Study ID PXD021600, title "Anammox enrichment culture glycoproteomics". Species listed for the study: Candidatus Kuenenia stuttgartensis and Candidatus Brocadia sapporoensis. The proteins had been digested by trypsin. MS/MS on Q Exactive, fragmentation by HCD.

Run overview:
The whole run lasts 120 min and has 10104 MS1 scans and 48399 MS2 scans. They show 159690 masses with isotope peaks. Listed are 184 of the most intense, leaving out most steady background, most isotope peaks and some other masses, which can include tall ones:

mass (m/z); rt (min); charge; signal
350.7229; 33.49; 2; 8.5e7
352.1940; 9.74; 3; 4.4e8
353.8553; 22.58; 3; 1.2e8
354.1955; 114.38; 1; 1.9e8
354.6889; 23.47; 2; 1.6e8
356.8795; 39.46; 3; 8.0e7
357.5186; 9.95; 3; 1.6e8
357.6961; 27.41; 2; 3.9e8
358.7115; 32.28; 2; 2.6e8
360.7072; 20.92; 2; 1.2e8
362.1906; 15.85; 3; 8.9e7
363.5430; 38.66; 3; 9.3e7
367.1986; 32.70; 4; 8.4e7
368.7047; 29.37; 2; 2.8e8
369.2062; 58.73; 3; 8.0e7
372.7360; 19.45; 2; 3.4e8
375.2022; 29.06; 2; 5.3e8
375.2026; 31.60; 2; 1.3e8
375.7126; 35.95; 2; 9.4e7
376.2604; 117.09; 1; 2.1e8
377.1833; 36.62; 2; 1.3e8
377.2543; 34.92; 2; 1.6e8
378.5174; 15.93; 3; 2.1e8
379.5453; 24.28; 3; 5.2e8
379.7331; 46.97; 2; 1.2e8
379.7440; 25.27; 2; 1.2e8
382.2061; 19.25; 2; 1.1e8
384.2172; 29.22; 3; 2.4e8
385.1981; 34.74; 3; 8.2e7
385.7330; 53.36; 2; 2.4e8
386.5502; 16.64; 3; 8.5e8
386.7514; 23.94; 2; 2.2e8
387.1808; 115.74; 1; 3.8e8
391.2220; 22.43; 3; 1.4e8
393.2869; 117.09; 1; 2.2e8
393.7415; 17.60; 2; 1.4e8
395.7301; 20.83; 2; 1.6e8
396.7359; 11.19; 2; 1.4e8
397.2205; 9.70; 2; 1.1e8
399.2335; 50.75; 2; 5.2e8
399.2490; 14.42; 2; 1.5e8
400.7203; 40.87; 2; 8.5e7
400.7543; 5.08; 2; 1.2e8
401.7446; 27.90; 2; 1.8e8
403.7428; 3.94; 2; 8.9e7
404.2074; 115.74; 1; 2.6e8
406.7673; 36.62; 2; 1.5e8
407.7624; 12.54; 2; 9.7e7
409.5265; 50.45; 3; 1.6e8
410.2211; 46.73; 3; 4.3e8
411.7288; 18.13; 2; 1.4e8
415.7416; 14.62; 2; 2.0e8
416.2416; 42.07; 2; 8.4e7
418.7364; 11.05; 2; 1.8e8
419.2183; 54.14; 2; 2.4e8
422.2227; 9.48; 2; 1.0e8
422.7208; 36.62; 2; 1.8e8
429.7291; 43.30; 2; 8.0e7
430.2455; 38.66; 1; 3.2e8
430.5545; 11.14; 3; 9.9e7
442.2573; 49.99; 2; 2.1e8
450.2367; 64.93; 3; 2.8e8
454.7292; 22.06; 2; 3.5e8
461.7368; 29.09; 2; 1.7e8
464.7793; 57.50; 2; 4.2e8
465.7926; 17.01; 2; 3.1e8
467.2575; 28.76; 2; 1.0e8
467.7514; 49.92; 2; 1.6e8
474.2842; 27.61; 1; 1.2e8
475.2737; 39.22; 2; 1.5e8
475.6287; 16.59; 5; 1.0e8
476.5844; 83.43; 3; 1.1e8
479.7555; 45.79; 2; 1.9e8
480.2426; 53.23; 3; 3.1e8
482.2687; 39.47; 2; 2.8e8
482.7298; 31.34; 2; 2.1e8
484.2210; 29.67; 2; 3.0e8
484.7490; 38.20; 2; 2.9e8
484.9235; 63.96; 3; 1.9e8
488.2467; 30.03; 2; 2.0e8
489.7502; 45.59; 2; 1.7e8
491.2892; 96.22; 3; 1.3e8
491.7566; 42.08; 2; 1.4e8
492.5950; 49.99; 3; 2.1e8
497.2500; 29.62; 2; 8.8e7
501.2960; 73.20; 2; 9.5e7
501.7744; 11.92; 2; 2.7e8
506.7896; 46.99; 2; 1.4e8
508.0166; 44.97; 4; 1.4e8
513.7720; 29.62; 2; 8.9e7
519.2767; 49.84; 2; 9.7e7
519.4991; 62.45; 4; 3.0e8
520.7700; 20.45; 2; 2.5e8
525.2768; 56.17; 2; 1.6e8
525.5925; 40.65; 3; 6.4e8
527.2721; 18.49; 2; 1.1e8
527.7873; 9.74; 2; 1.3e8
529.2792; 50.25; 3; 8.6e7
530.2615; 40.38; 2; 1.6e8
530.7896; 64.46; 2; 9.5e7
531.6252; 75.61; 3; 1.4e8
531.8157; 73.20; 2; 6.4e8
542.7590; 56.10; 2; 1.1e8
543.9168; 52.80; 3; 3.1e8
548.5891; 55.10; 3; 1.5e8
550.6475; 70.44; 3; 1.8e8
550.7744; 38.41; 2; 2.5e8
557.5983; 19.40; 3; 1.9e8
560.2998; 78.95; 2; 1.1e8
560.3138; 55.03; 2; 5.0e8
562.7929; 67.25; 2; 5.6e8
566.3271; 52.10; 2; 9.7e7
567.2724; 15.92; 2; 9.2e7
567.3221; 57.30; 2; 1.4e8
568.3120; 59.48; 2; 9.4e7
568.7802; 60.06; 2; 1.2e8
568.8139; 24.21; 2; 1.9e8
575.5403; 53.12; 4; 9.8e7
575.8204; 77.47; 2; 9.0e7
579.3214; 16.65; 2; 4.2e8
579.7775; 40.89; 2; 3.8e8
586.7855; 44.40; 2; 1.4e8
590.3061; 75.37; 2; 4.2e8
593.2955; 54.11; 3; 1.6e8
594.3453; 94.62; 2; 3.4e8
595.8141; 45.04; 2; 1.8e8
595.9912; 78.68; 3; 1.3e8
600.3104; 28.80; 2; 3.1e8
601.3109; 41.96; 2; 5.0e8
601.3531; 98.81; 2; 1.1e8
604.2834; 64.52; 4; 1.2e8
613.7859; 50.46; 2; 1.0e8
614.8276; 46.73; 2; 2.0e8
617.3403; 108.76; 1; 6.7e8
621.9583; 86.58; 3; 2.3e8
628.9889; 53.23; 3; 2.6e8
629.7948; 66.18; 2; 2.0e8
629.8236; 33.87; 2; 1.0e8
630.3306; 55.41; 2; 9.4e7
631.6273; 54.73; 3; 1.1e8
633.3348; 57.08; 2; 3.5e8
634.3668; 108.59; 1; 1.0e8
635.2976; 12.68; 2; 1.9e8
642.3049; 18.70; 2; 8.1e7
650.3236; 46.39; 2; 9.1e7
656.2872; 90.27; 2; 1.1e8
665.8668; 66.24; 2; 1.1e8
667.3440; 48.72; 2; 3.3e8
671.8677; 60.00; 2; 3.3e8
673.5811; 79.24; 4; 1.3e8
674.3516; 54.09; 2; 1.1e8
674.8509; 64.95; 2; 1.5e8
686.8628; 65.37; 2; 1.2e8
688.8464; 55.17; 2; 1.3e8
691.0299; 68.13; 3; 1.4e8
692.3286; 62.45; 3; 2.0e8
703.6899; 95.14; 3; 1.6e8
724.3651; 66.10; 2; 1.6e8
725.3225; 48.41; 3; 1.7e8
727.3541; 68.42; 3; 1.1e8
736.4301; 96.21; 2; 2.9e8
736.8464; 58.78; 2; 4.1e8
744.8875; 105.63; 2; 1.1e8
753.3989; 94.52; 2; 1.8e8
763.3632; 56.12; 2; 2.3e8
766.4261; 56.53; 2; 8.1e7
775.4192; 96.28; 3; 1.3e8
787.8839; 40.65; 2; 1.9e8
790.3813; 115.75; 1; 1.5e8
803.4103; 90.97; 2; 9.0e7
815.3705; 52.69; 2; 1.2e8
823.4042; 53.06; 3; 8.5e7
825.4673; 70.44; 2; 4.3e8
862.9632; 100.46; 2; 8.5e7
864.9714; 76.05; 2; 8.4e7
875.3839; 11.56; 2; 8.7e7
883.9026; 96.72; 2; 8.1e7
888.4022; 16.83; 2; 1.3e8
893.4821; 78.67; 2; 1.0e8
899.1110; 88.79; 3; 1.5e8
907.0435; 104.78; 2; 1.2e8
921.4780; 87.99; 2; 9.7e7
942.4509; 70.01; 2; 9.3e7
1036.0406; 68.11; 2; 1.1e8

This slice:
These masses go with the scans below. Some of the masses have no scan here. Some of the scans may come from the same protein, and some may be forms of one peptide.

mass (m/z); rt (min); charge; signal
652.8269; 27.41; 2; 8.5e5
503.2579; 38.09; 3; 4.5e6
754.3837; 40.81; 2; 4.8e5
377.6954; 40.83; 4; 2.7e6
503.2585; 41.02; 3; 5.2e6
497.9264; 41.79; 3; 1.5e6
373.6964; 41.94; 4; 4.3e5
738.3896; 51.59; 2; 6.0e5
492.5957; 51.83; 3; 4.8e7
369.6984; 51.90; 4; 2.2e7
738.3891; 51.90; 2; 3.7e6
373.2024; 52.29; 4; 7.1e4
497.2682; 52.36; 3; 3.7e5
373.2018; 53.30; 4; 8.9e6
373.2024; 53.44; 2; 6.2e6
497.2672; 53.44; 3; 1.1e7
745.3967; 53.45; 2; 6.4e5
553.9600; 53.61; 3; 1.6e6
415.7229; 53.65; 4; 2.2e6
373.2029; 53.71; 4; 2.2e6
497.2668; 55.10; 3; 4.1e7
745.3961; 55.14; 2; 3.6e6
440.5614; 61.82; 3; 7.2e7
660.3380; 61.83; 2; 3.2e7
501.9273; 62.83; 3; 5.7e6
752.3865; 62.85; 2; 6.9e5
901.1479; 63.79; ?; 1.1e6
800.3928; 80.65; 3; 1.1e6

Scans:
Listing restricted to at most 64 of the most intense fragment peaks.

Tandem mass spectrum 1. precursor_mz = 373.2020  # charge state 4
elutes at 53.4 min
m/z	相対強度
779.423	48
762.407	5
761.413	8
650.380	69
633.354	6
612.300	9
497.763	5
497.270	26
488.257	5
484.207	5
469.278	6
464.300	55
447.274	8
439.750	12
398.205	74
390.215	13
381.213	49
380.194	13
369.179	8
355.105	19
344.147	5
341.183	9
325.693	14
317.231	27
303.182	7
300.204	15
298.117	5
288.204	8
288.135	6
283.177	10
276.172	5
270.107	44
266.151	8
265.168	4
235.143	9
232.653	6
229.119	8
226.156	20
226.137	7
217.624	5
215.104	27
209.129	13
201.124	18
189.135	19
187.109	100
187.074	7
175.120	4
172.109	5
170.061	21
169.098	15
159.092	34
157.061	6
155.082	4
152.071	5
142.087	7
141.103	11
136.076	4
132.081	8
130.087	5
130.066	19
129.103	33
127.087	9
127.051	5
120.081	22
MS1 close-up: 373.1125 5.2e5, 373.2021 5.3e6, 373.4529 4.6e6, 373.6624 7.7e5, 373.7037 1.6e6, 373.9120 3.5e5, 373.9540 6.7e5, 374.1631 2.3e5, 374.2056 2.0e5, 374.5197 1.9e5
Assignments: {"y1+ +R[Methyl]": 189.135, "y2+ +K": 317.231, "y3+ +F": 464.300, "y3++": 232.653, "y4+ +W": 650.380, "y4++": 325.693, "y5+ +E": 779.423, "y5++": 390.215, "y6++ +V": 439.750, "b2+ +KP": 226.156, "b3+ +G": 283.177, "b4+ +D": 398.205, "b5+ +V": 497.270, "b6+ +D": 612.300, "y1-NH3+": 172.109, "y2-NH3+": 300.204, "y3-NH3+": 447.274, "y4-NH3+": 633.354, "y5-H2O+": 761.413, "y5-H2O++": 381.213, "y7-H2O++": 488.257, "b2-NH3+": 209.129, "b3-H2O+": 265.168, "b3-NH3+": 266.151, "b4-H2O+": 380.194, "a5+": 469.278, "PG-CO internal": 127.087, "PG internal": 155.082, "DV-CO internal": 187.109, "VE-CO internal": 201.124, "DV internal": 215.104, "VE internal": 229.119, "PGD internal": 270.107, "FK internal": 276.172, "DVE internal": 344.147, "PGDV internal": 369.179, "PGDVD internal": 484.207, "immonium F": 120.081, "immonium W": 159.092}
Best hit: KPGDVDVEWFKR[Methyl]
Confidence: highly likely

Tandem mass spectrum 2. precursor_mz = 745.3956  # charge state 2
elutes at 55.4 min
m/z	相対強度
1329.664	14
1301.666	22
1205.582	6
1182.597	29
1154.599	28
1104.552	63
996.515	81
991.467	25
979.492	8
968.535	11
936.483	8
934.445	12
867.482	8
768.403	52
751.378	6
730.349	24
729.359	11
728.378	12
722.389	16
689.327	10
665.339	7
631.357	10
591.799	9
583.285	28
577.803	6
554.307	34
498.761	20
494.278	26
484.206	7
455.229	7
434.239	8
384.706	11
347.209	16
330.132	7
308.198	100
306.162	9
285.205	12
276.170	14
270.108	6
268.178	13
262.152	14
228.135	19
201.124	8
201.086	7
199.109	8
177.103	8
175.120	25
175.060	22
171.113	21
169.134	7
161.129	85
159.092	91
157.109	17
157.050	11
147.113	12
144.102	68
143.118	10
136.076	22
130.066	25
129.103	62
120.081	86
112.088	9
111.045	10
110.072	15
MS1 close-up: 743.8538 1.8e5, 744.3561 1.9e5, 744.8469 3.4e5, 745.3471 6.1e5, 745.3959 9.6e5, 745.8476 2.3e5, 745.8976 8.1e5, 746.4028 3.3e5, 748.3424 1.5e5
Assignments: -
Best hit: unknown

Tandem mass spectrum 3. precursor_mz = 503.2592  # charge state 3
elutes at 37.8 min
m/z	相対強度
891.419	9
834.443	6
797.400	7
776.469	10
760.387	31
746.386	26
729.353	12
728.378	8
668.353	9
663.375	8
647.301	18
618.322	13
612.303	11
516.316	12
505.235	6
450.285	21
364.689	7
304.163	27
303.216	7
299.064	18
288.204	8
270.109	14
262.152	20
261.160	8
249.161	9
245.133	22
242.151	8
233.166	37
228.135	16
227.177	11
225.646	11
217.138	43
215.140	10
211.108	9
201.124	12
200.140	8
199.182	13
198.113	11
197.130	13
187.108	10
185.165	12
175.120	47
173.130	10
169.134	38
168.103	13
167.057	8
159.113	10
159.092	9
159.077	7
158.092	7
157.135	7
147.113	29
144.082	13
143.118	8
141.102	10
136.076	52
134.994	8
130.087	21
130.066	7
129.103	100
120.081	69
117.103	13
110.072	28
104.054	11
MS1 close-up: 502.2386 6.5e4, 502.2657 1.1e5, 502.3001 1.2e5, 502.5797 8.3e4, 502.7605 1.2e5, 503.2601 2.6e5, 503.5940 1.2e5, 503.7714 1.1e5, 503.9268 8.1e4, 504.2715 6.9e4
Relative to scan 1, this peptide measures about 17.98 Da heavier. Recurring here: that scan's b6+. Shifted by that mass: that scan's y4+ to 668.353, y5+ to 797.400.
Assignments: {"y1+ +R": 175.120, "y2+ +K": 303.216, "y3+ +F": 450.285, "y3++": 225.646, "y4+ +W[Dioxidation]": 668.353, "y5+ +E": 797.400, "b6+": 612.303, "y1-NH3+": 158.092, "immonium F": 120.081, "immonium W": 159.092}
Best hit: KPGDVDVEW[Dioxidation]FKR
Confidence: more likely than not

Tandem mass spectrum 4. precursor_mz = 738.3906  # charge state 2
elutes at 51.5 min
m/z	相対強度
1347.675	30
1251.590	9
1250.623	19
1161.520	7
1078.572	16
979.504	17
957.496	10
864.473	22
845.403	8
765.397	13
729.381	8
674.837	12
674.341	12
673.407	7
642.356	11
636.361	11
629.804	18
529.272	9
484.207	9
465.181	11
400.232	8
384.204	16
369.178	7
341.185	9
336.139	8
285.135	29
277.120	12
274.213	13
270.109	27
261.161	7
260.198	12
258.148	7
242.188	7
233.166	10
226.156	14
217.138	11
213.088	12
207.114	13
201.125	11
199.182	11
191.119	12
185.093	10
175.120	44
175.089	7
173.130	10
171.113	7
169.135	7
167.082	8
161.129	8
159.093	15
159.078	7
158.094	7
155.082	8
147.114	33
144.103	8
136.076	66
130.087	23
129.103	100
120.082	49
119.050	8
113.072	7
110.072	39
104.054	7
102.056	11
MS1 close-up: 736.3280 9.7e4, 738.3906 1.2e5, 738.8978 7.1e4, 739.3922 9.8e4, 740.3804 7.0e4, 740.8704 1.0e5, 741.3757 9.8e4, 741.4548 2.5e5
Against scan 1, the neutral mass is about 14.01 Da lighter. Recurring here: that scan's b2+. Shifted by that mass: that scan's y1+ to 175.120, y4+ to 636.361.
Assignments: {"y1+ +R": 175.120, "y4+ +WFK": 636.361, "y6+ +VE": 864.473, "y7+ +D": 979.504, "y8+ +V": 1078.572, "y10+ +GD": 1250.623, "y11+ +P": 1347.675, "y11++": 674.341, "b2+ +KP": 226.156, "y1-NH3+": 158.094, "precursor-H2O++": 729.381, "PGD internal": 270.109, "PGDV internal": 369.178, "PGDVD internal": 484.207, "immonium E": 102.056, "immonium F": 120.082, "immonium W": 159.093, "y11++ 13C": 674.837}
Best hit: KPGDVDVEWFKR
Confidence: almost certain

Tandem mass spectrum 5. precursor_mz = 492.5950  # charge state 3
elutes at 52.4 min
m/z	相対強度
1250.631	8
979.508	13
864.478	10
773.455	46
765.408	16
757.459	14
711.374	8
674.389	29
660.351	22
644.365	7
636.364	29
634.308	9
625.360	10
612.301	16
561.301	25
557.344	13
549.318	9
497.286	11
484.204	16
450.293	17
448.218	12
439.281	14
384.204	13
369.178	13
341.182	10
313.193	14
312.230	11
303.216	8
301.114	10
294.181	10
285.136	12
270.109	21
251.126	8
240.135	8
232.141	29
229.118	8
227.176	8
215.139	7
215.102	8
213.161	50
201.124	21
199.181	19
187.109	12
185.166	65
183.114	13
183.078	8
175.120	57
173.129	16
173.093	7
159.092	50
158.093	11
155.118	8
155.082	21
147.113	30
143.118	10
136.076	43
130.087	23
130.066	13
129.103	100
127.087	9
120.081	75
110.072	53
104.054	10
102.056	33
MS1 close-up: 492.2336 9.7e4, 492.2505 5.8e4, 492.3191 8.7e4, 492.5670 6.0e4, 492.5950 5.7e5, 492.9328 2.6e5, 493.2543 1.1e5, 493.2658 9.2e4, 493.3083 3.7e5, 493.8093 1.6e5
The same neutral mass as scan 4, at another charge. Recurring here: scan 4's y1+, y4+, y6+, y7+ and y10+.
Assignments: {"y1+ +R": 175.120, "y2+ +K": 303.216, "y4+ +WF": 636.364, "y5+ +E": 765.408, "y6+ +V": 864.478, "y7+ +D": 979.508, "y10+ +GDV": 1250.631, "b6+": 612.301, "b7+ +V": 711.374, "y1-NH3+": 158.093, "b5-H2O++": 240.135, "PGD internal": 270.109, "PGDV internal": 369.178, "PGDVD internal": 484.204, "immonium E": 102.056, "immonium F": 120.081, "immonium W": 159.092}
Best hit: KPGDVDVEWFKR
Confidence: almost certain

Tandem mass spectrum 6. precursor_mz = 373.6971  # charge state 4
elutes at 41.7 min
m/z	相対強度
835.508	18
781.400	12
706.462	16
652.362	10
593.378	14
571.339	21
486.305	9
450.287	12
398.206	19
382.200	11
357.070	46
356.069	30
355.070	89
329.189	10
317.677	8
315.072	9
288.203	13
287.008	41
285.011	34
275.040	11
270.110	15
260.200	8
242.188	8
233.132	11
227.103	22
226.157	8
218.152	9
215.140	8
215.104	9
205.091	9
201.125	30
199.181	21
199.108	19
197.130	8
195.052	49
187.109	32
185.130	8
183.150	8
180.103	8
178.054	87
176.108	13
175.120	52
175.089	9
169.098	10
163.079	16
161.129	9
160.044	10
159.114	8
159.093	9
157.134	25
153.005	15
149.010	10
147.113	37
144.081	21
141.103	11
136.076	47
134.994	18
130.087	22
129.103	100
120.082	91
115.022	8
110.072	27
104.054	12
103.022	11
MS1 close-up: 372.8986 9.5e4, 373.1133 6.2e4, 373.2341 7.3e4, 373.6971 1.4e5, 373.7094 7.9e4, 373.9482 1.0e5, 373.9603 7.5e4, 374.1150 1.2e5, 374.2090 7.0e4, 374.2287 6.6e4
Against scan 4, this peptide measures about 15.99 Da heavier. Recurring here: that scan's b2+ and y1+. Moved by the same mass: scan 4's y4+ to 652.362.
Assignments: {"y1+ +R": 175.120, "y3+ +FK": 450.287, "y4+ +W[Oxidation]": 652.362, "y5+ +E": 781.400, "b2+ +KP": 226.157, "b4+ +GD": 398.206, "y5-H2O++": 382.200, "immonium F": 120.082, "immonium W": 159.093}
Best hit: KPGDVDVEW[Oxidation]FKR
Confidence: more likely than not

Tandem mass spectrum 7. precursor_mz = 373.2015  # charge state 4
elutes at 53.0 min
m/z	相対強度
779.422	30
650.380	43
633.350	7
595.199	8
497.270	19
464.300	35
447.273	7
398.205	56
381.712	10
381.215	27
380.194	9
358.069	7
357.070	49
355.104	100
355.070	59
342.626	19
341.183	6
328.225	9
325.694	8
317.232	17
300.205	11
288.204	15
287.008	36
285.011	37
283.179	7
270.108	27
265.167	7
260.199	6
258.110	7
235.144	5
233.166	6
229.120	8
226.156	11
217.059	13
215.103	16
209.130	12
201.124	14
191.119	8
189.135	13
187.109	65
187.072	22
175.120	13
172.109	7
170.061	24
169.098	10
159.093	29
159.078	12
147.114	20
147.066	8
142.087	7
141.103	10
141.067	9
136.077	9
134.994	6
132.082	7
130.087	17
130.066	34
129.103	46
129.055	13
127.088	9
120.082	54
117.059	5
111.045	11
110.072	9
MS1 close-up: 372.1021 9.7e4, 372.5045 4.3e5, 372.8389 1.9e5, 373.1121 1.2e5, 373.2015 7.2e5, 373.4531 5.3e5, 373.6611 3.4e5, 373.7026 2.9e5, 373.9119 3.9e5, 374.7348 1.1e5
Same precursor as scan 1 and at about the same time. Recurring here: scan 1's b4+, b5+, y1+, y2+, y3+, y4+, y4++ and y5+.
Assignments: {"y1+ +R[Methyl]": 189.135, "y2+ +K": 317.232, "y3+ +F": 464.300, "y4+ +W": 650.380, "y4++": 325.694, "y5+ +E": 779.422, "b2+ +KP": 226.156, "b3+ +G": 283.179, "b4+ +D": 398.205, "b5+ +V": 497.270, "y1-NH3+": 172.109, "y2-NH3+": 300.205, "y3-NH3+": 447.273, "y4-NH3+": 633.350, "b2-NH3+": 209.130, "b3-H2O+": 265.167, "b4-H2O+": 380.194, "PGD internal": 270.108, "immonium F": 120.082, "immonium W": 159.093}
Best hit: KPGDVDVEWFKR[Methyl]
Confidence: more likely than not
Could also be: KPGDVDVEWFK[Methyl]R, less likely

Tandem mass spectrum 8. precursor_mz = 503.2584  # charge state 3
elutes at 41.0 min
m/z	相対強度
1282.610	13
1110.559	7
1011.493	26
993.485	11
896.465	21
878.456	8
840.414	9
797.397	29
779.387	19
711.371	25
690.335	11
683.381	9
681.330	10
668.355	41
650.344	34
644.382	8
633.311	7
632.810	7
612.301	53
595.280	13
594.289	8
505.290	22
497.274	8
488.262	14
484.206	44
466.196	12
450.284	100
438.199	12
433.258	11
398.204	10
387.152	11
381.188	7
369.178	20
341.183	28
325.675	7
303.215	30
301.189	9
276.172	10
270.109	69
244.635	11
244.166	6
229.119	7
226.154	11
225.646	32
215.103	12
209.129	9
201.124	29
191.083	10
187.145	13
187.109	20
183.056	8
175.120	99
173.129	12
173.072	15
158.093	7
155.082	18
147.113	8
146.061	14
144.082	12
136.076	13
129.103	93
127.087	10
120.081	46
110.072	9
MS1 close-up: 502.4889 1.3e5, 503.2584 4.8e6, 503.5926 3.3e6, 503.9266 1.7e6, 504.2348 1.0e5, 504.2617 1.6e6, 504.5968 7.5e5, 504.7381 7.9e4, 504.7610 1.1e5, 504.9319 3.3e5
Compared with scan 4, the neutral mass is about 31.99 Da heavier. Recurring here: scan 4's b2+ and y1+. Shifted by that mass: scan 4's y4+ to 668.355, y6+ to 896.465, y7+ to 1011.493, y8+ to 1110.559, y10+ to 1282.610.
Assignments: {"y1+ +R": 175.120, "y2+ +K": 303.215, "y3+ +F": 450.284, "y3++": 225.646, "y4+ +W[Dioxidation]": 668.355, "y5+ +E": 797.397, "y6+ +V": 896.465, "y7+ +D": 1011.493, "y8+ +V": 1110.559, "y10+ +GD": 1282.610, "y11++ +P": 690.335, "b2+ +KP": 226.154, "b4+ +GD": 398.204, "b5+ +V": 497.274, "b6+ +D": 612.301, "b7+ +V": 711.371, "b8+ +E": 840.414, "y1-NH3+": 158.093, "y3-NH3+": 433.258, "y4-H2O+": 650.344, "y5-H2O+": 779.387, "y6-H2O+": 878.456, "y7-H2O+": 993.485, "y10-H2O++": 632.810, "y11-H2O++": 681.330, "b2-NH3+": 209.129, "b6-H2O+": 594.289, "b6-NH3+": 595.280, "PG-CO internal": 127.087, "PG internal": 155.082, "DV-CO internal": 187.109, "VE-CO internal": 201.124, "DV internal": 215.103, "VE internal": 229.119, "PGD internal": 270.109, "FK internal": 276.172, "PGDV internal": 369.178, "GDVD internal": 387.152, "PGDVD internal": 484.206, "immonium F": 120.081, "y10-H2O++ 13C": 633.311}
Best hit: KPGDVDVEW[Dioxidation]FKR
Confidence: highly likely

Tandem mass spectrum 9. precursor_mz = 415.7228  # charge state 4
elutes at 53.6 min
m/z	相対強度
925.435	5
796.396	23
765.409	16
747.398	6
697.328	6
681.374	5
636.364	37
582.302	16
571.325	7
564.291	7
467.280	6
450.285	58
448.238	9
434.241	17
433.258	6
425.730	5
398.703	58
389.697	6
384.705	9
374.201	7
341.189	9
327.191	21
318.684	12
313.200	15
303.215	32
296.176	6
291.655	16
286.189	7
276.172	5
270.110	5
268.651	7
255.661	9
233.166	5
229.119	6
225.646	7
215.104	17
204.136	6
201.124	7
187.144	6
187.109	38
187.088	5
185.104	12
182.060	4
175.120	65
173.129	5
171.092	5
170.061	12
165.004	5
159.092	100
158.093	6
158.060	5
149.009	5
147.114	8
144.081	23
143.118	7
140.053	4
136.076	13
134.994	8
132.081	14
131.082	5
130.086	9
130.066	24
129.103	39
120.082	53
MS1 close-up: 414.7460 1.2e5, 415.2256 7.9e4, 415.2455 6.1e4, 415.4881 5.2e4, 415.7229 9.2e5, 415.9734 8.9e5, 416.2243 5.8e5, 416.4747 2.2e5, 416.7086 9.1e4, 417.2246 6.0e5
Relative to scan 5, the neutral mass is about 184.10 Da heavier. The peaks in common include that scan's y1+, y2+, y4+ and y5+. Shifted by that mass: that scan's b6+ to 796.396 (b7+ here).
Assignments: {"y1+ +R": 175.120, "y2+ +K": 303.215, "y3+ +F": 450.285, "y3++": 225.646, "y4+ +W": 636.364, "y4++": 318.684, "y5+ +E": 765.409, "b1+ +[Formyl]-R": 185.104, "b2+ +K": 313.200, "b5+ +PGD": 582.302, "b5++": 291.655, "b6+ +V": 681.374, "b6++": 341.189, "b7+ +D": 796.396, "b7++": 398.703, "b8++ +V": 448.238, "y1-NH3+": 158.093, "y2-NH3+": 286.189, "y3-NH3+": 433.258, "y5-H2O+": 747.398, "y5-H2O++": 374.201, "b2-NH3+": 296.176, "b5-H2O+": 564.291, "b7-H2O++": 389.697, "DV-CO internal": 187.109, "VE-CO internal": 201.124, "DV internal": 215.104, "VE internal": 229.119, "PGD internal": 270.110, "FK internal": 276.172, "immonium F": 120.082, "immonium W": 159.092}
Best hit: [Formyl]-RKPGDVDVEWFKR
Confidence: highly likely

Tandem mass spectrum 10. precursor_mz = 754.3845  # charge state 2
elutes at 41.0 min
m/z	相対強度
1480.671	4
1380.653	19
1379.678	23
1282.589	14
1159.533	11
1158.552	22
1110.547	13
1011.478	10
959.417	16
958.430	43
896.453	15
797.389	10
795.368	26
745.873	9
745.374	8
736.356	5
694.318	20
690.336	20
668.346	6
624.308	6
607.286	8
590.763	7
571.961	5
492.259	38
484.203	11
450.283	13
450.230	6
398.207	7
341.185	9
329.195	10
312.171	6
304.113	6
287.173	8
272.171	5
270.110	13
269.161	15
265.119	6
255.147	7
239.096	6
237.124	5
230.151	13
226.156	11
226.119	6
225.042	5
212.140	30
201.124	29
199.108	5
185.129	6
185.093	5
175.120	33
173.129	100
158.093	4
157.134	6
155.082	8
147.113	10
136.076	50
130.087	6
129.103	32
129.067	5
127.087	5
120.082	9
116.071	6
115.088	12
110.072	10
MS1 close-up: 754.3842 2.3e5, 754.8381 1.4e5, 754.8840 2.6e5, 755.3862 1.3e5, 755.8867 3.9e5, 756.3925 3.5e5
The same neutral mass as scan 8, at another charge and at about the same time. The peaks in common include that scan's y3+, y4+, y5+, y6+, y7+, y8+, y10+ and y11++.
Assignments: {"y1+ +R": 175.120, "y3+ +FK": 450.283, "y4+ +W[Dioxidation]": 668.346, "y5+ +E": 797.389, "y6+ +V": 896.453, "y7+ +D": 1011.478, "y8+ +V": 1110.547, "y10+ +GD": 1282.589, "y11+ +P": 1379.678, "y11++": 690.336, "b2+ +KP": 226.156, "b4+ +GD": 398.207, "y1-NH3+": 158.093, "precursor-H2O++": 745.374, "precursor-NH3++": 745.873, "PGD internal": 270.110, "PGDVD internal": 484.203, "immonium F": 120.082}
Best hit: KPGDVDVEW[Dioxidation]FKR
Confidence: highly likely

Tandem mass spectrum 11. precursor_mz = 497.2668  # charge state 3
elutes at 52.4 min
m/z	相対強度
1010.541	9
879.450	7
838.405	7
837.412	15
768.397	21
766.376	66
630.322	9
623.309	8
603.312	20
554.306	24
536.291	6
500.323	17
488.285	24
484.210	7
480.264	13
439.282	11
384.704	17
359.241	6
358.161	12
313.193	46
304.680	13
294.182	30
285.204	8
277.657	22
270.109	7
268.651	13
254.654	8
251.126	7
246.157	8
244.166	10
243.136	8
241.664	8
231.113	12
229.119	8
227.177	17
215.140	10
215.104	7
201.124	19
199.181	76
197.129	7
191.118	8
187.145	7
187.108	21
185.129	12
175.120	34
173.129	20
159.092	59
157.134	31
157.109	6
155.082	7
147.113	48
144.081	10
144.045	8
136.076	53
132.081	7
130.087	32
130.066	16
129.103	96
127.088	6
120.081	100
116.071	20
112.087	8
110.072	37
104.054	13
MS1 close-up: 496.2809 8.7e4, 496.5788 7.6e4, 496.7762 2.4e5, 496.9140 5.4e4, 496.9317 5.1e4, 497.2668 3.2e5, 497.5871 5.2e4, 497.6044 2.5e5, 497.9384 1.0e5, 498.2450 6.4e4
Assignments: {"y1+ +K": 147.113, "y2+ +F": 294.182, "y3+ +W": 480.264, "y4+ +E[Methyl]": 623.309, "y6+ +DV": 837.412, "b2+ +RK": 285.204, "b4+ +PG": 439.282, "b5+ +D": 554.306, "b5++": 277.657, "b7+ +VD": 768.397, "b7++": 384.704, "b9+ +VE[Methyl]": 1010.541, "y1-H2O+": 129.103, "y1-NH3+": 130.087, "b5-H2O+": 536.291, "b5-H2O++": 268.651, "PGD internal": 270.109, "DVE[Methyl] internal": 358.161, "immonium R-NH3": 112.087, "immonium F": 120.081, "immonium W": 159.092}
Best hit: RKPGDVDVE[Methyl]WFK
Confidence: highly likely

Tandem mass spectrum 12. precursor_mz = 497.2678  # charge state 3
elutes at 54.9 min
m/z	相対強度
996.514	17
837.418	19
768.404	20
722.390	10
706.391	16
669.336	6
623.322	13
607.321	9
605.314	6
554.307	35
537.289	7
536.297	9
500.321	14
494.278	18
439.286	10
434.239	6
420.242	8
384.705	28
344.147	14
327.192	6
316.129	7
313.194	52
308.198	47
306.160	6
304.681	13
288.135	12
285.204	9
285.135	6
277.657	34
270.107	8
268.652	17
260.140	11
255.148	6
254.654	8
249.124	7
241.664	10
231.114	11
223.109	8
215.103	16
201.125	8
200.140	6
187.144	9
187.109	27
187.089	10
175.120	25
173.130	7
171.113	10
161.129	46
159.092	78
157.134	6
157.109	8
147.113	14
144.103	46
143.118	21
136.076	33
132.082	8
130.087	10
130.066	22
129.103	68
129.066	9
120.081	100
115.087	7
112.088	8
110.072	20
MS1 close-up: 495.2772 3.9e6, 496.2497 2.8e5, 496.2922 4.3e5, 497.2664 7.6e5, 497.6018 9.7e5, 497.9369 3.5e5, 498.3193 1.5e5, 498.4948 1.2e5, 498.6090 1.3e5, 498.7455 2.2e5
Assignments: -
Best hit: unknown

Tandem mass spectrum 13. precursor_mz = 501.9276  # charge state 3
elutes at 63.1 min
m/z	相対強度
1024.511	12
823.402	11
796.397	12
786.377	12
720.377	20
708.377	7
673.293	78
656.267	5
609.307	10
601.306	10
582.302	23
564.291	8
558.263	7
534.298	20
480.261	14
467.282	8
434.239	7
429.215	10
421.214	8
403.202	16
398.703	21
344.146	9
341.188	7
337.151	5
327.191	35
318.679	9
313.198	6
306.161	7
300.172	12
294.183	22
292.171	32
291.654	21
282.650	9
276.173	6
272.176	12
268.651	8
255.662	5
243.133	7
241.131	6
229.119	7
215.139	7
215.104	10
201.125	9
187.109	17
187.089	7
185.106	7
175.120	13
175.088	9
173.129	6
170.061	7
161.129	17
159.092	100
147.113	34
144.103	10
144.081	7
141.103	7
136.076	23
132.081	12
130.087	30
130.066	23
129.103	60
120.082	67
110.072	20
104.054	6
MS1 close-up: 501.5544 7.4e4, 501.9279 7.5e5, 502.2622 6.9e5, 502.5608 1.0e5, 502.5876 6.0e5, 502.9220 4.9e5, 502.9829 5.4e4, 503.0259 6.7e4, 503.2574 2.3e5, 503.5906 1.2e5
Relative to scan 9, the neutral mass is about 156.10 Da lighter. The peaks in common include that scan's b1+, b2+, b5+, b5++, b6++, b7+ and b7++. Moved by the same mass: scan 9's y2+ to 147.113 (y1+ here), y3+ to 294.183 (y2+ here), y4+ to 480.261 (y3+ here), y5+ to 609.307 (y4+ here).
Assignments: {"y1+ +K": 147.113, "y2+ +F": 294.183, "y3+ +W": 480.261, "y4+ +E": 609.307, "y5+ +V": 708.377, "y6+ +D": 823.402, "b1+ +[Formyl]-R": 185.106, "b2+ +K": 313.198, "b5+ +PGD": 582.302, "b5++": 291.654, "b6++ +V": 341.188, "b7+ +D": 796.397, "b7++": 398.703, "b9+ +VE": 1024.511, "y1-H2O+": 129.103, "y1-NH3+": 130.087, "y2-H2O+": 276.173, "y6-H2O++": 403.202, "b5-H2O+": 564.291, "b5-H2O++": 282.650, "DV-CO internal": 187.109, "VE-CO internal": 201.125, "DV internal": 215.104, "VE internal": 229.119, "DVE internal": 344.146, "immonium F": 120.082, "immonium W": 159.092}
Best hit: [Formyl]-RKPGDVDVEWFK
Confidence: highly likely

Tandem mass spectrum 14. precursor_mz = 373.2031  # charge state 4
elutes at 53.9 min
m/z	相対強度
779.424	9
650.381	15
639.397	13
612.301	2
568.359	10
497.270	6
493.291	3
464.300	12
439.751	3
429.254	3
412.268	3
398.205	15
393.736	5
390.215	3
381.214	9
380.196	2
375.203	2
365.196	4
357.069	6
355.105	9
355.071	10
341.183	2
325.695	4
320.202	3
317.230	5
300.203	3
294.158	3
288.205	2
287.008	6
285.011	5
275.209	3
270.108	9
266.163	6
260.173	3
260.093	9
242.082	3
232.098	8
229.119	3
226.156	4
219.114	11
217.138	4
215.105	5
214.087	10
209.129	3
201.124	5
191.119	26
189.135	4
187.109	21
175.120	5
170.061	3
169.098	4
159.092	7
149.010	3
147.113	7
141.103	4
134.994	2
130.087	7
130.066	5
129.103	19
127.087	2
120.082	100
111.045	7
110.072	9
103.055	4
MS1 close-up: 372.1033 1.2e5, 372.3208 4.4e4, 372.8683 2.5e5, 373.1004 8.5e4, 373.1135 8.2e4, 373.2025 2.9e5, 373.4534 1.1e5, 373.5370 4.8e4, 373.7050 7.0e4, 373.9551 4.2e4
Same precursor as scan 1 and at about the same time. A modification may sit on another residue here, which would move the fragments between the two sites. The peaks in common include that scan's b6+, y2+, y3+, y4+, y4++, y5+, y5++ and y6++.
Assignments: {"y1+ +R": 175.120, "y2+ +K[Methyl]": 317.230, "y3+ +F": 464.300, "y4+ +W": 650.381, "y4++": 325.695, "y5+ +E": 779.424, "y5++": 390.215, "y6++ +V": 439.751, "b2+ +KP": 226.156, "b4+ +GD": 398.205, "b5+ +V": 497.270, "b6+ +D": 612.301, "y2-NH3+": 300.203, "y5-H2O++": 381.214, "b2-NH3+": 209.129, "b4-H2O+": 380.196, "DV-CO internal": 187.109, "VE-CO internal": 201.124, "DV internal": 215.105, "VE internal": 229.119, "PGD internal": 270.108, "immonium F": 120.082, "immonium W": 159.092}
Best hit: KPGDVDVEWFK[Methyl]R
Confidence: about even
Could also be: KPGDVDVEWFKR[Methyl], less likely

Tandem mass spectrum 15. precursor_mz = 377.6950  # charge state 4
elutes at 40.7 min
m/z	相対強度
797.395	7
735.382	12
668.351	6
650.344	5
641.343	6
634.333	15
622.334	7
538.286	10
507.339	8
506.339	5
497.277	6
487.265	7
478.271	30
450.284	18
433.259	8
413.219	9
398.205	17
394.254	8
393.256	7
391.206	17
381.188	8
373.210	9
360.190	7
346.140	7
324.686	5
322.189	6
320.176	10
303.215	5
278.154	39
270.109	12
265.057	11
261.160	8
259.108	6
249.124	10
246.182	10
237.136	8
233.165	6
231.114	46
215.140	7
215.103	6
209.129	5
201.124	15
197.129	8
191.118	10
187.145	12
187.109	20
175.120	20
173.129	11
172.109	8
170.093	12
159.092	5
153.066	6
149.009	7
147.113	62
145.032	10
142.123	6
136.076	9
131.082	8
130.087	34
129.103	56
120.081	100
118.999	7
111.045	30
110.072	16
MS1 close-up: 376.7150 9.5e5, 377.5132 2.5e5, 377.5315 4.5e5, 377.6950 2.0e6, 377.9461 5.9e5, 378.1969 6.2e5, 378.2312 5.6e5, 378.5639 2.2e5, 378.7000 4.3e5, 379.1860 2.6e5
The same neutral mass as scan 8, in a different charge state and at about the same time. Recurring here: that scan's b4+, b5+, y1+, y2+, y3+, y4+ and y5+.
Assignments: {"y1+ +R": 175.120, "y2+ +K": 303.215, "y3+ +F": 450.284, "y4+ +W[Dioxidation]": 668.351, "y5+ +E": 797.395, "b4+": 398.205, "b5+ +V": 497.277, "y3-NH3+": 433.259, "y4-H2O+": 650.344, "b2-NH3+": 209.129, "PGD internal": 270.109, "immonium F": 120.081, "immonium W": 159.092}
Best hit: KPGDVDVEW[Dioxidation]FKR
Confidence: more likely than not

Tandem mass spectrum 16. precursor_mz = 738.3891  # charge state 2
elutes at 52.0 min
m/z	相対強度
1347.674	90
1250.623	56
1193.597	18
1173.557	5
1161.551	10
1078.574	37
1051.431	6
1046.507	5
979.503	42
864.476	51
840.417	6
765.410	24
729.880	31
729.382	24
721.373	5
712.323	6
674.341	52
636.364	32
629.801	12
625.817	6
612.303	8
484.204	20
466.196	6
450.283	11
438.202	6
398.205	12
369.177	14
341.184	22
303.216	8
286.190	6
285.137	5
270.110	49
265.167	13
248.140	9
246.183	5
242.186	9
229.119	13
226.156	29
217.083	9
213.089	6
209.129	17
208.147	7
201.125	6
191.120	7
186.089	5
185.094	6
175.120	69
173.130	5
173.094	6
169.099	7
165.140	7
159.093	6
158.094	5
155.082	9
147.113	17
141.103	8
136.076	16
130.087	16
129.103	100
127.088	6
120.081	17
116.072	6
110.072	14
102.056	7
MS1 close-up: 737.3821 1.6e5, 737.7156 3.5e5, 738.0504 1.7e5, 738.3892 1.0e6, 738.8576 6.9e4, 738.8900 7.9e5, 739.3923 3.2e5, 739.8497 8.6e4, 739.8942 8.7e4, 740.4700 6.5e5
The same neutral mass as scan 5, at another charge and at about the same time. The peaks in common include that scan's b6+, y1+, y2+, y4+, y5+, y6+, y7+ and y10+.
Assignments: {"y1+ +R": 175.120, "y2+ +K": 303.216, "y3+ +F": 450.283, "y4+ +W": 636.364, "y5+ +E": 765.410, "y6+ +V": 864.476, "y7+ +D": 979.503, "y8+ +V": 1078.574, "y9+ +D": 1193.597, "y10+ +G": 1250.623, "y10++": 625.817, "y11+ +P": 1347.674, "y11++": 674.341, "b2+ +KP": 226.156, "b4+ +GD": 398.205, "b6+ +VD": 612.303, "b8+ +VE": 840.417, "b10+ +WF": 1173.557, "y1-NH3+": 158.094, "y2-NH3+": 286.190, "b2-H2O+": 208.147, "b2-NH3+": 209.129, "b3-H2O+": 265.167, "precursor-H2O++": 729.382, "precursor-NH3++": 729.880, "PG-CO internal": 127.088, "PG internal": 155.082, "VE-CO internal": 201.125, "VE internal": 229.119, "PGD internal": 270.110, "PGDV internal": 369.177, "PGDVD internal": 484.204, "immonium E": 102.056, "immonium F": 120.081, "immonium W": 159.093}
Best hit: KPGDVDVEWFKR
Confidence: almost certain

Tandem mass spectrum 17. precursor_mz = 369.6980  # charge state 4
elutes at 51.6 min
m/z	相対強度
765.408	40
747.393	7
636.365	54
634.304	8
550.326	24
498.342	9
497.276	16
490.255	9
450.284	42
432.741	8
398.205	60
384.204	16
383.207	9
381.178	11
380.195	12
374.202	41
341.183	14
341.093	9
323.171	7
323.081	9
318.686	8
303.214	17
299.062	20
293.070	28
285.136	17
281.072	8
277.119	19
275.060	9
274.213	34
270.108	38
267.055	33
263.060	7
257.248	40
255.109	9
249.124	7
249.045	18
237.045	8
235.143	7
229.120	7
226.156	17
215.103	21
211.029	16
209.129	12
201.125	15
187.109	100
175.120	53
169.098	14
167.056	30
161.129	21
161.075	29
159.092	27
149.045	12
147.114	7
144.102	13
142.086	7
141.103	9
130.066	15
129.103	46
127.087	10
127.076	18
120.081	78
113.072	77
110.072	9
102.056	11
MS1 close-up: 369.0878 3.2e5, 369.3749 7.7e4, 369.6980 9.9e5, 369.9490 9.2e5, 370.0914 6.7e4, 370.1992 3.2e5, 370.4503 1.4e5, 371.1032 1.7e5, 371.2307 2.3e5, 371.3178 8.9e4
Same neutral mass as scan 5, at another charge. Shared peaks include that scan's y1+, y2+, y4+ and y5+.
Assignments: {"y1+ +R": 175.120, "y2+ +K": 303.214, "y3+ +F": 450.284, "y4+ +W": 636.365, "y4++": 318.686, "y5+ +E": 765.408, "y5++": 383.207, "y6++ +V": 432.741, "y7++ +D": 490.255, "b2+ +KP": 226.156, "b4+ +GD": 398.205, "b5+ +V": 497.276, "y5-H2O+": 747.393, "y5-H2O++": 374.202, "b2-NH3+": 209.129, "b4-H2O+": 380.195, "b4-NH3+": 381.178, "PGD internal": 270.108, "immonium E": 102.056, "immonium F": 120.081, "immonium W": 159.092}
Best hit: KPGDVDVEWFKR
Confidence: almost certain

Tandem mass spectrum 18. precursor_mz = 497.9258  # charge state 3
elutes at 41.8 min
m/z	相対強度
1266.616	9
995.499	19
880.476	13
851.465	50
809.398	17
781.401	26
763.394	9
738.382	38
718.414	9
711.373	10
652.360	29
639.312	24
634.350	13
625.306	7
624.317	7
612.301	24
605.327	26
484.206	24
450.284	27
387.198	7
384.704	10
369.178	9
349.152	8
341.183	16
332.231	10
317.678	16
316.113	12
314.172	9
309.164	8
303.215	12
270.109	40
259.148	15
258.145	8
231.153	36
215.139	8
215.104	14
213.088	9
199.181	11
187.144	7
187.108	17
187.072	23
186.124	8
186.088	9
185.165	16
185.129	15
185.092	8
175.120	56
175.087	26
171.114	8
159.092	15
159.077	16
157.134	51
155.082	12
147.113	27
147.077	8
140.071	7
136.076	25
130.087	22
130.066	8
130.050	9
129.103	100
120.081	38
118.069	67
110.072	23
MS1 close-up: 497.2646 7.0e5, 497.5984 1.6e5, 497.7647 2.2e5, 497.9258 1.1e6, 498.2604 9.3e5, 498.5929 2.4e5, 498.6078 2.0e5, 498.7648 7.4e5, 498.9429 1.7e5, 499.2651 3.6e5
Against scan 4, this peptide measures about 15.99 Da heavier. Recurring here: scan 4's y1+. Moved by the same mass: that scan's y4+ to 652.360, y6+ to 880.476, y7+ to 995.499, y10+ to 1266.616.
Assignments: {"y1+ +R": 175.120, "y2+ +K": 303.215, "y3+ +F": 450.284, "y4+ +W[Oxidation]": 652.360, "y5+ +E": 781.401, "y6+ +V": 880.476, "y7+ +D": 995.499, "y10+ +GDV": 1266.616, "b6+": 612.301, "b7+ +V": 711.373, "y4-H2O+": 634.350, "y5-H2O+": 763.394, "PGD internal": 270.109, "VDV internal": 314.172, "PGDV internal": 369.178, "PGDVD internal": 484.206, "immonium F": 120.081, "immonium W": 159.092}
Best hit: KPGDVDVEW[Oxidation]FKR
Confidence: highly likely

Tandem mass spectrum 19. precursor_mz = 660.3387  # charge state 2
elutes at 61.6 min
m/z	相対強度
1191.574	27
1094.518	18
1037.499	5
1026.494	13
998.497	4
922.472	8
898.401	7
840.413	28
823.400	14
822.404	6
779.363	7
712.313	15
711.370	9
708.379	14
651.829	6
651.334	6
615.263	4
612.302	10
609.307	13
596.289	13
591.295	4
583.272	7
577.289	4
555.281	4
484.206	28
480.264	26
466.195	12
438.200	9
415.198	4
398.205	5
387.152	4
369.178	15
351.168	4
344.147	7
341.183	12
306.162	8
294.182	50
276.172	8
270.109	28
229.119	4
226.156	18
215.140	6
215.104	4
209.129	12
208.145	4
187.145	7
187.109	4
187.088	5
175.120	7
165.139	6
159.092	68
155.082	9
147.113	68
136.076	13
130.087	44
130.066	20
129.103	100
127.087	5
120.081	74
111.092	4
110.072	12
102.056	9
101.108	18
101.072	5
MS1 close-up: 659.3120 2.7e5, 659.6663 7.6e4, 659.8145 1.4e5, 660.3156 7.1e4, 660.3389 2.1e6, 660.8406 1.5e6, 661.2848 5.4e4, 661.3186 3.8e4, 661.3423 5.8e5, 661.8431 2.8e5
Relative to scan 17, this peptide measures about 156.10 Da lighter. Shared peaks include that scan's b2+ and b4+. Shifted by that mass: scan 17's y2+ to 147.113 (y1+ here), y3+ to 294.182 (y2+ here), y4+ to 480.264 (y3+ here), y5+ to 609.307 (y4+ here).
Assignments: {"y1+ +K": 147.113, "y2+ +F": 294.182, "y3+ +W": 480.264, "y4+ +E": 609.307, "y5+ +V": 708.379, "y6+ +D": 823.400, "y7+ +V": 922.472, "y8+ +D": 1037.499, "y9+ +G": 1094.518, "y10+ +P": 1191.574, "y10++": 596.289, "b2+ +KP": 226.156, "b4+ +GD": 398.205, "b6+ +VD": 612.302, "b7+ +V": 711.370, "b8+ +E": 840.413, "b9+ +W": 1026.494, "y1-H2O+": 129.103, "y1-NH3+": 130.087, "y2-H2O+": 276.172, "y4-H2O+": 591.295, "b2-H2O+": 208.145, "b2-NH3+": 209.129, "b8-H2O+": 822.404, "a1+": 101.108, "a9+": 998.497, "precursor-H2O++": 651.334, "precursor-NH3++": 651.829, "PG-CO internal": 127.087, "PG internal": 155.082, "DV-CO internal": 187.109, "DV internal": 215.104, "VE internal": 229.119, "PGD internal": 270.109, "DVE internal": 344.147, "PGDV internal": 369.178, "GDVD internal": 387.152, "VEW internal": 415.198, "PGDVD internal": 484.206, "PGDVDV internal": 583.272, "immonium E": 102.056, "immonium F": 120.081, "immonium W": 159.092}
Best hit: KPGDVDVEWFK
Confidence: almost certain

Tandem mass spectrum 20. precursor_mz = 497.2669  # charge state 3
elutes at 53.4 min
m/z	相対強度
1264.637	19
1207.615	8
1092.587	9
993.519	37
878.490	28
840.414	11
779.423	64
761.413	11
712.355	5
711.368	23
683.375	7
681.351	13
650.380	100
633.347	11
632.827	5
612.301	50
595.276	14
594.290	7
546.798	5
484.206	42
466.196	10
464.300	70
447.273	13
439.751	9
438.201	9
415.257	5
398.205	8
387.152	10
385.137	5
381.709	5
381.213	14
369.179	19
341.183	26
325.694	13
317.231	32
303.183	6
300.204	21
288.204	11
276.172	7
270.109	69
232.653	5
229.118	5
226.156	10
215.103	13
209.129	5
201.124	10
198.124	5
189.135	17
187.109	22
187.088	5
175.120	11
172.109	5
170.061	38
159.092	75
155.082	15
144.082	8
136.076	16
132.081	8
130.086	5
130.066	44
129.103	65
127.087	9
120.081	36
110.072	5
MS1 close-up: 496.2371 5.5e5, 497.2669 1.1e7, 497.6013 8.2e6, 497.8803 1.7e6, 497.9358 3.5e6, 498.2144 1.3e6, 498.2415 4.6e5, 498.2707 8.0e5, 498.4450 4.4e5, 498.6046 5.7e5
Same neutral mass as scan 1, at another charge and at about the same time. Recurring here: scan 1's y1+, y2+, y3+, y3++, y4+, y4++, y5+ and y6++.
Assignments: {"y1+ +R[Methyl]": 189.135, "y2+ +K": 317.231, "y3+ +F": 464.300, "y3++": 232.653, "y4+ +W": 650.380, "y4++": 325.694, "y5+ +E": 779.423, "y6+ +V": 878.490, "y6++": 439.751, "y7+ +D": 993.519, "y8+ +V": 1092.587, "y8++": 546.798, "y9+ +D": 1207.615, "y10+ +G": 1264.637, "y10++": 632.827, "y11++ +P": 681.351, "b2+ +KP": 226.156, "b4+ +GD": 398.205, "b6+ +VD": 612.301, "b7+ +V": 711.368, "b8+ +E": 840.414, "y1-NH3+": 172.109, "y2-NH3+": 300.204, "y3-NH3+": 447.273, "y4-NH3+": 633.347, "y5-H2O+": 761.413, "y5-H2O++": 381.213, "b2-NH3+": 209.129, "b6-H2O+": 594.290, "b6-NH3+": 595.276, "a7+": 683.375, "PG-CO internal": 127.087, "PG internal": 155.082, "DV-CO internal": 187.109, "VE-CO internal": 201.124, "DV internal": 215.103, "VE internal": 229.118, "PGD internal": 270.109, "FK internal": 276.172, "PGDV internal": 369.179, "GDVD internal": 387.152, "PGDVD internal": 484.206, "immonium F": 120.081, "immonium W": 159.092}
Best hit: KPGDVDVEWFKR[Methyl]
Confidence: highly likely

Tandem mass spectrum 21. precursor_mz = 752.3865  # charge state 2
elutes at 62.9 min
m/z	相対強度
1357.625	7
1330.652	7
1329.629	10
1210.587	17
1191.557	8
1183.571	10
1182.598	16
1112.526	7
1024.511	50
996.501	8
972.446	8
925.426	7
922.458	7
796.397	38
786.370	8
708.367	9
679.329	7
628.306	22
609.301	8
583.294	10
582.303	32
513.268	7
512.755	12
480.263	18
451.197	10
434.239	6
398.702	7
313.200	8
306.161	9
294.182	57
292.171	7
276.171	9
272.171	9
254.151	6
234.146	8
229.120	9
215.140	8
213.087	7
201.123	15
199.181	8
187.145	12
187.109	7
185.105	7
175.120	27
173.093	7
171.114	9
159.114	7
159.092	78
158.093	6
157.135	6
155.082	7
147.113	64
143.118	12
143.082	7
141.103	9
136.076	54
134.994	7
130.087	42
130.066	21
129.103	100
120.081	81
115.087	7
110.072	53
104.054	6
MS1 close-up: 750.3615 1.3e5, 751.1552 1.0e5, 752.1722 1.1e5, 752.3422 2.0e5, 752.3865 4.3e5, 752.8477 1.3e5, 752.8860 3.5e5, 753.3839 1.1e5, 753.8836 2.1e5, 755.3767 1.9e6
Same neutral mass as scan 13, in a different charge state and at about the same time. The peaks in common include that scan's b7+, b7++, b9+, y1+, y2+, y3+, y4+ and y5+.
Assignments: {"y1+ +K": 147.113, "y2+ +F": 294.182, "y3+ +W": 480.263, "y4+ +E": 609.301, "y5+ +V": 708.367, "y7+ +VD": 922.458, "y10+ +PGD": 1191.557, "b1+ +[Formyl]-R": 185.105, "b2+ +K": 313.200, "b5+ +PGD": 582.303, "b7+ +VD": 796.397, "b7++": 398.702, "b9+ +VE": 1024.511, "b9++": 512.755, "b10+ +W": 1210.587, "b11++ +F": 679.329, "y1-H2O+": 129.103, "y1-NH3+": 130.087, "y2-H2O+": 276.171, "a10+": 1182.598, "PG internal": 155.082, "VE-CO internal": 201.123, "VE internal": 229.120, "immonium F": 120.081, "immonium W": 159.092}
Best hit: [Formyl]-RKPGDVDVEWFK
Confidence: highly likely

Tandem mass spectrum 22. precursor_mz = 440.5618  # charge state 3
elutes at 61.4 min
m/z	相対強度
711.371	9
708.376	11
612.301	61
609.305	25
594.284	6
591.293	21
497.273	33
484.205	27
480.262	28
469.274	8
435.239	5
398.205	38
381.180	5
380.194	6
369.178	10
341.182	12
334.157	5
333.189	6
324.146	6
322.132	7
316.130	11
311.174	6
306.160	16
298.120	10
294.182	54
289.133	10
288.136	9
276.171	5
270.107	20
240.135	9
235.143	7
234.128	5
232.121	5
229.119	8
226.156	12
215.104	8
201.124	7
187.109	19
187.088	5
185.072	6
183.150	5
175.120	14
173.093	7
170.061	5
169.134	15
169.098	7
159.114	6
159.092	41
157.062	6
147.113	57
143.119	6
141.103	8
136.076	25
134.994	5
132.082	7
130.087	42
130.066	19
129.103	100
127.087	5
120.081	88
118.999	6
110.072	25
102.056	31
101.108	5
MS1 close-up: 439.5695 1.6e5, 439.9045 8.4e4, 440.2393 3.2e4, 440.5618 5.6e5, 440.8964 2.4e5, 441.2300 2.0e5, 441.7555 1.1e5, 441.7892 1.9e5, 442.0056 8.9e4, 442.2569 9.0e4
The same neutral mass as scan 19, at another charge and at about the same time. Recurring here: scan 19's b4+, b6+, b7+, y1+, y2+, y3+, y4+ and y5+.
Assignments: {"y1+ +K": 147.113, "y2+ +F": 294.182, "y3+ +W": 480.262, "y4+ +E": 609.305, "y5+ +V": 708.376, "b2+ +KP": 226.156, "b4+ +GD": 398.205, "b5+ +V": 497.273, "b6+ +D": 612.301, "b7+ +V": 711.371, "y1-H2O+": 129.103, "y1-NH3+": 130.087, "y2-H2O+": 276.171, "y3-NH3++": 232.121, "y4-H2O+": 591.293, "b4-H2O+": 380.194, "b4-NH3+": 381.180, "b5-H2O++": 240.135, "a1+": 101.108, "DV-CO internal": 187.109, "VE-CO internal": 201.124, "DV internal": 215.104, "VE internal": 229.119, "EW-CO internal": 288.136, "EW-H2O internal": 298.120, "WF-CO internal": 306.160, "EW internal": 316.130, "WF internal": 334.157, "PGDV internal": 369.178, "PGDVD internal": 484.205, "immonium E": 102.056, "immonium F": 120.081, "immonium W": 159.092}
Best hit: KPGDVDVEWFK
Confidence: almost certain

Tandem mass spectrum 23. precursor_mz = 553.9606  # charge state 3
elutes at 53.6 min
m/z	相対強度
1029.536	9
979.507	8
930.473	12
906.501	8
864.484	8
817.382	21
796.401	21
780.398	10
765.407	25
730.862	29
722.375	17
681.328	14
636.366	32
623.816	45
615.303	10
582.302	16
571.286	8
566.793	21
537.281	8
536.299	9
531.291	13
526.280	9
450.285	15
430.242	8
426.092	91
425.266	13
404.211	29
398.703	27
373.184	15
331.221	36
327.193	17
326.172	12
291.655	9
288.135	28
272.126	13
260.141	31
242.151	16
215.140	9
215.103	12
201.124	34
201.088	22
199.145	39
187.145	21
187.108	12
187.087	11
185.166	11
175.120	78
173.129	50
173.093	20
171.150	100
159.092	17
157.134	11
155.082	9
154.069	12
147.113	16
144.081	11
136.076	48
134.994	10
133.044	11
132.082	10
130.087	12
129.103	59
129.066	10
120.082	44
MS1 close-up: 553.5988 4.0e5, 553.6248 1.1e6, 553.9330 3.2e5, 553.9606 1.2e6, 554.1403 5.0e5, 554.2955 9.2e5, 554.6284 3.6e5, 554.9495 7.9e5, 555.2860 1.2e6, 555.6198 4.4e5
Assignments: {"y1+ +R": 175.120, "y3+ +FK": 450.285, "y4+ +W": 636.366, "y5+ +E": 765.407, "y6+ +V": 864.484, "y7+ +D": 979.507, "b5+": 582.302, "b5++": 291.655, "b7+ +VD": 796.401, "b7++": 398.703, "GDV internal": 272.126, "immonium F": 120.082, "immonium W": 159.092}
Best hit: [Formyl]-RKPGDVDVEWFKR
Confidence: about even
Could also be: RK[Formyl]PGDVDVEWFKR, less likely

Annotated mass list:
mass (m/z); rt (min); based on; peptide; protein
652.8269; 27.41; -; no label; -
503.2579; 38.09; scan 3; KPGDVDVEW[Dioxidation]FKR (uncertain); hao, if the peptide is right
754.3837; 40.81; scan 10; KPGDVDVEW[Dioxidation]FKR; hao
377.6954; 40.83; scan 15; KPGDVDVEW[Dioxidation]FKR (uncertain); hao, if the peptide is right
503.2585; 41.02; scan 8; KPGDVDVEW[Dioxidation]FKR; hao
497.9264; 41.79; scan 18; KPGDVDVEW[Oxidation]FKR; hao
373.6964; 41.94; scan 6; KPGDVDVEW[Oxidation]FKR (uncertain); hao, if the peptide is right
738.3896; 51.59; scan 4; KPGDVDVEWFKR; hao
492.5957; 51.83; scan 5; KPGDVDVEWFKR; hao
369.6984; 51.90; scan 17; KPGDVDVEWFKR; hao
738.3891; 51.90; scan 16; KPGDVDVEWFKR; hao
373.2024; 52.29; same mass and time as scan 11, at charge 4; RKPGDVDVE[Methyl]WFK; hao
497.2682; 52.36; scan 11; RKPGDVDVE[Methyl]WFK; hao
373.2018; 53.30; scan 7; KPGDVDVEWFKR[Methyl] (site uncertain); hao
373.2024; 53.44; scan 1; KPGDVDVEWFKR[Methyl]; hao
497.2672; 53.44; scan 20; KPGDVDVEWFKR[Methyl]; hao
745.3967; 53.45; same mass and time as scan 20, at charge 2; KPGDVDVEWFKR[Methyl]; hao
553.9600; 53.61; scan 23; [Formyl]-RKPGDVDVEWFKR (only a guess); hao, if the peptide is right
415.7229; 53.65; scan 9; [Formyl]-RKPGDVDVEWFKR; hao
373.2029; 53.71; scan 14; KPGDVDVEWFK[Methyl]R (site uncertain); hao
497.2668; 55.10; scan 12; no label; -
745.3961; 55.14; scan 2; no label; -
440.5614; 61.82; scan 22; KPGDVDVEWFK; hao
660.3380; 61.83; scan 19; KPGDVDVEWFK; hao
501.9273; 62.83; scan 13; [Formyl]-RKPGDVDVEWFK; hao
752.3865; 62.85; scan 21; [Formyl]-RKPGDVDVEWFK; hao
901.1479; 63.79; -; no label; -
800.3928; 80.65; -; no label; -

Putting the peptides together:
- Scans 1, 4, 5, 7, 8, 9, 10, 11, 13, 14, 16, 17, 18, 19, 20, 21 and 22: 4 peptides of Hydroxylamine oxidoreductase (hao, Q1PX48, Kuenenia stuttgartiensis). These scans cover residues 507-519 of its 536 residues. Scans 3, 6, 15 and 23 may belong here too.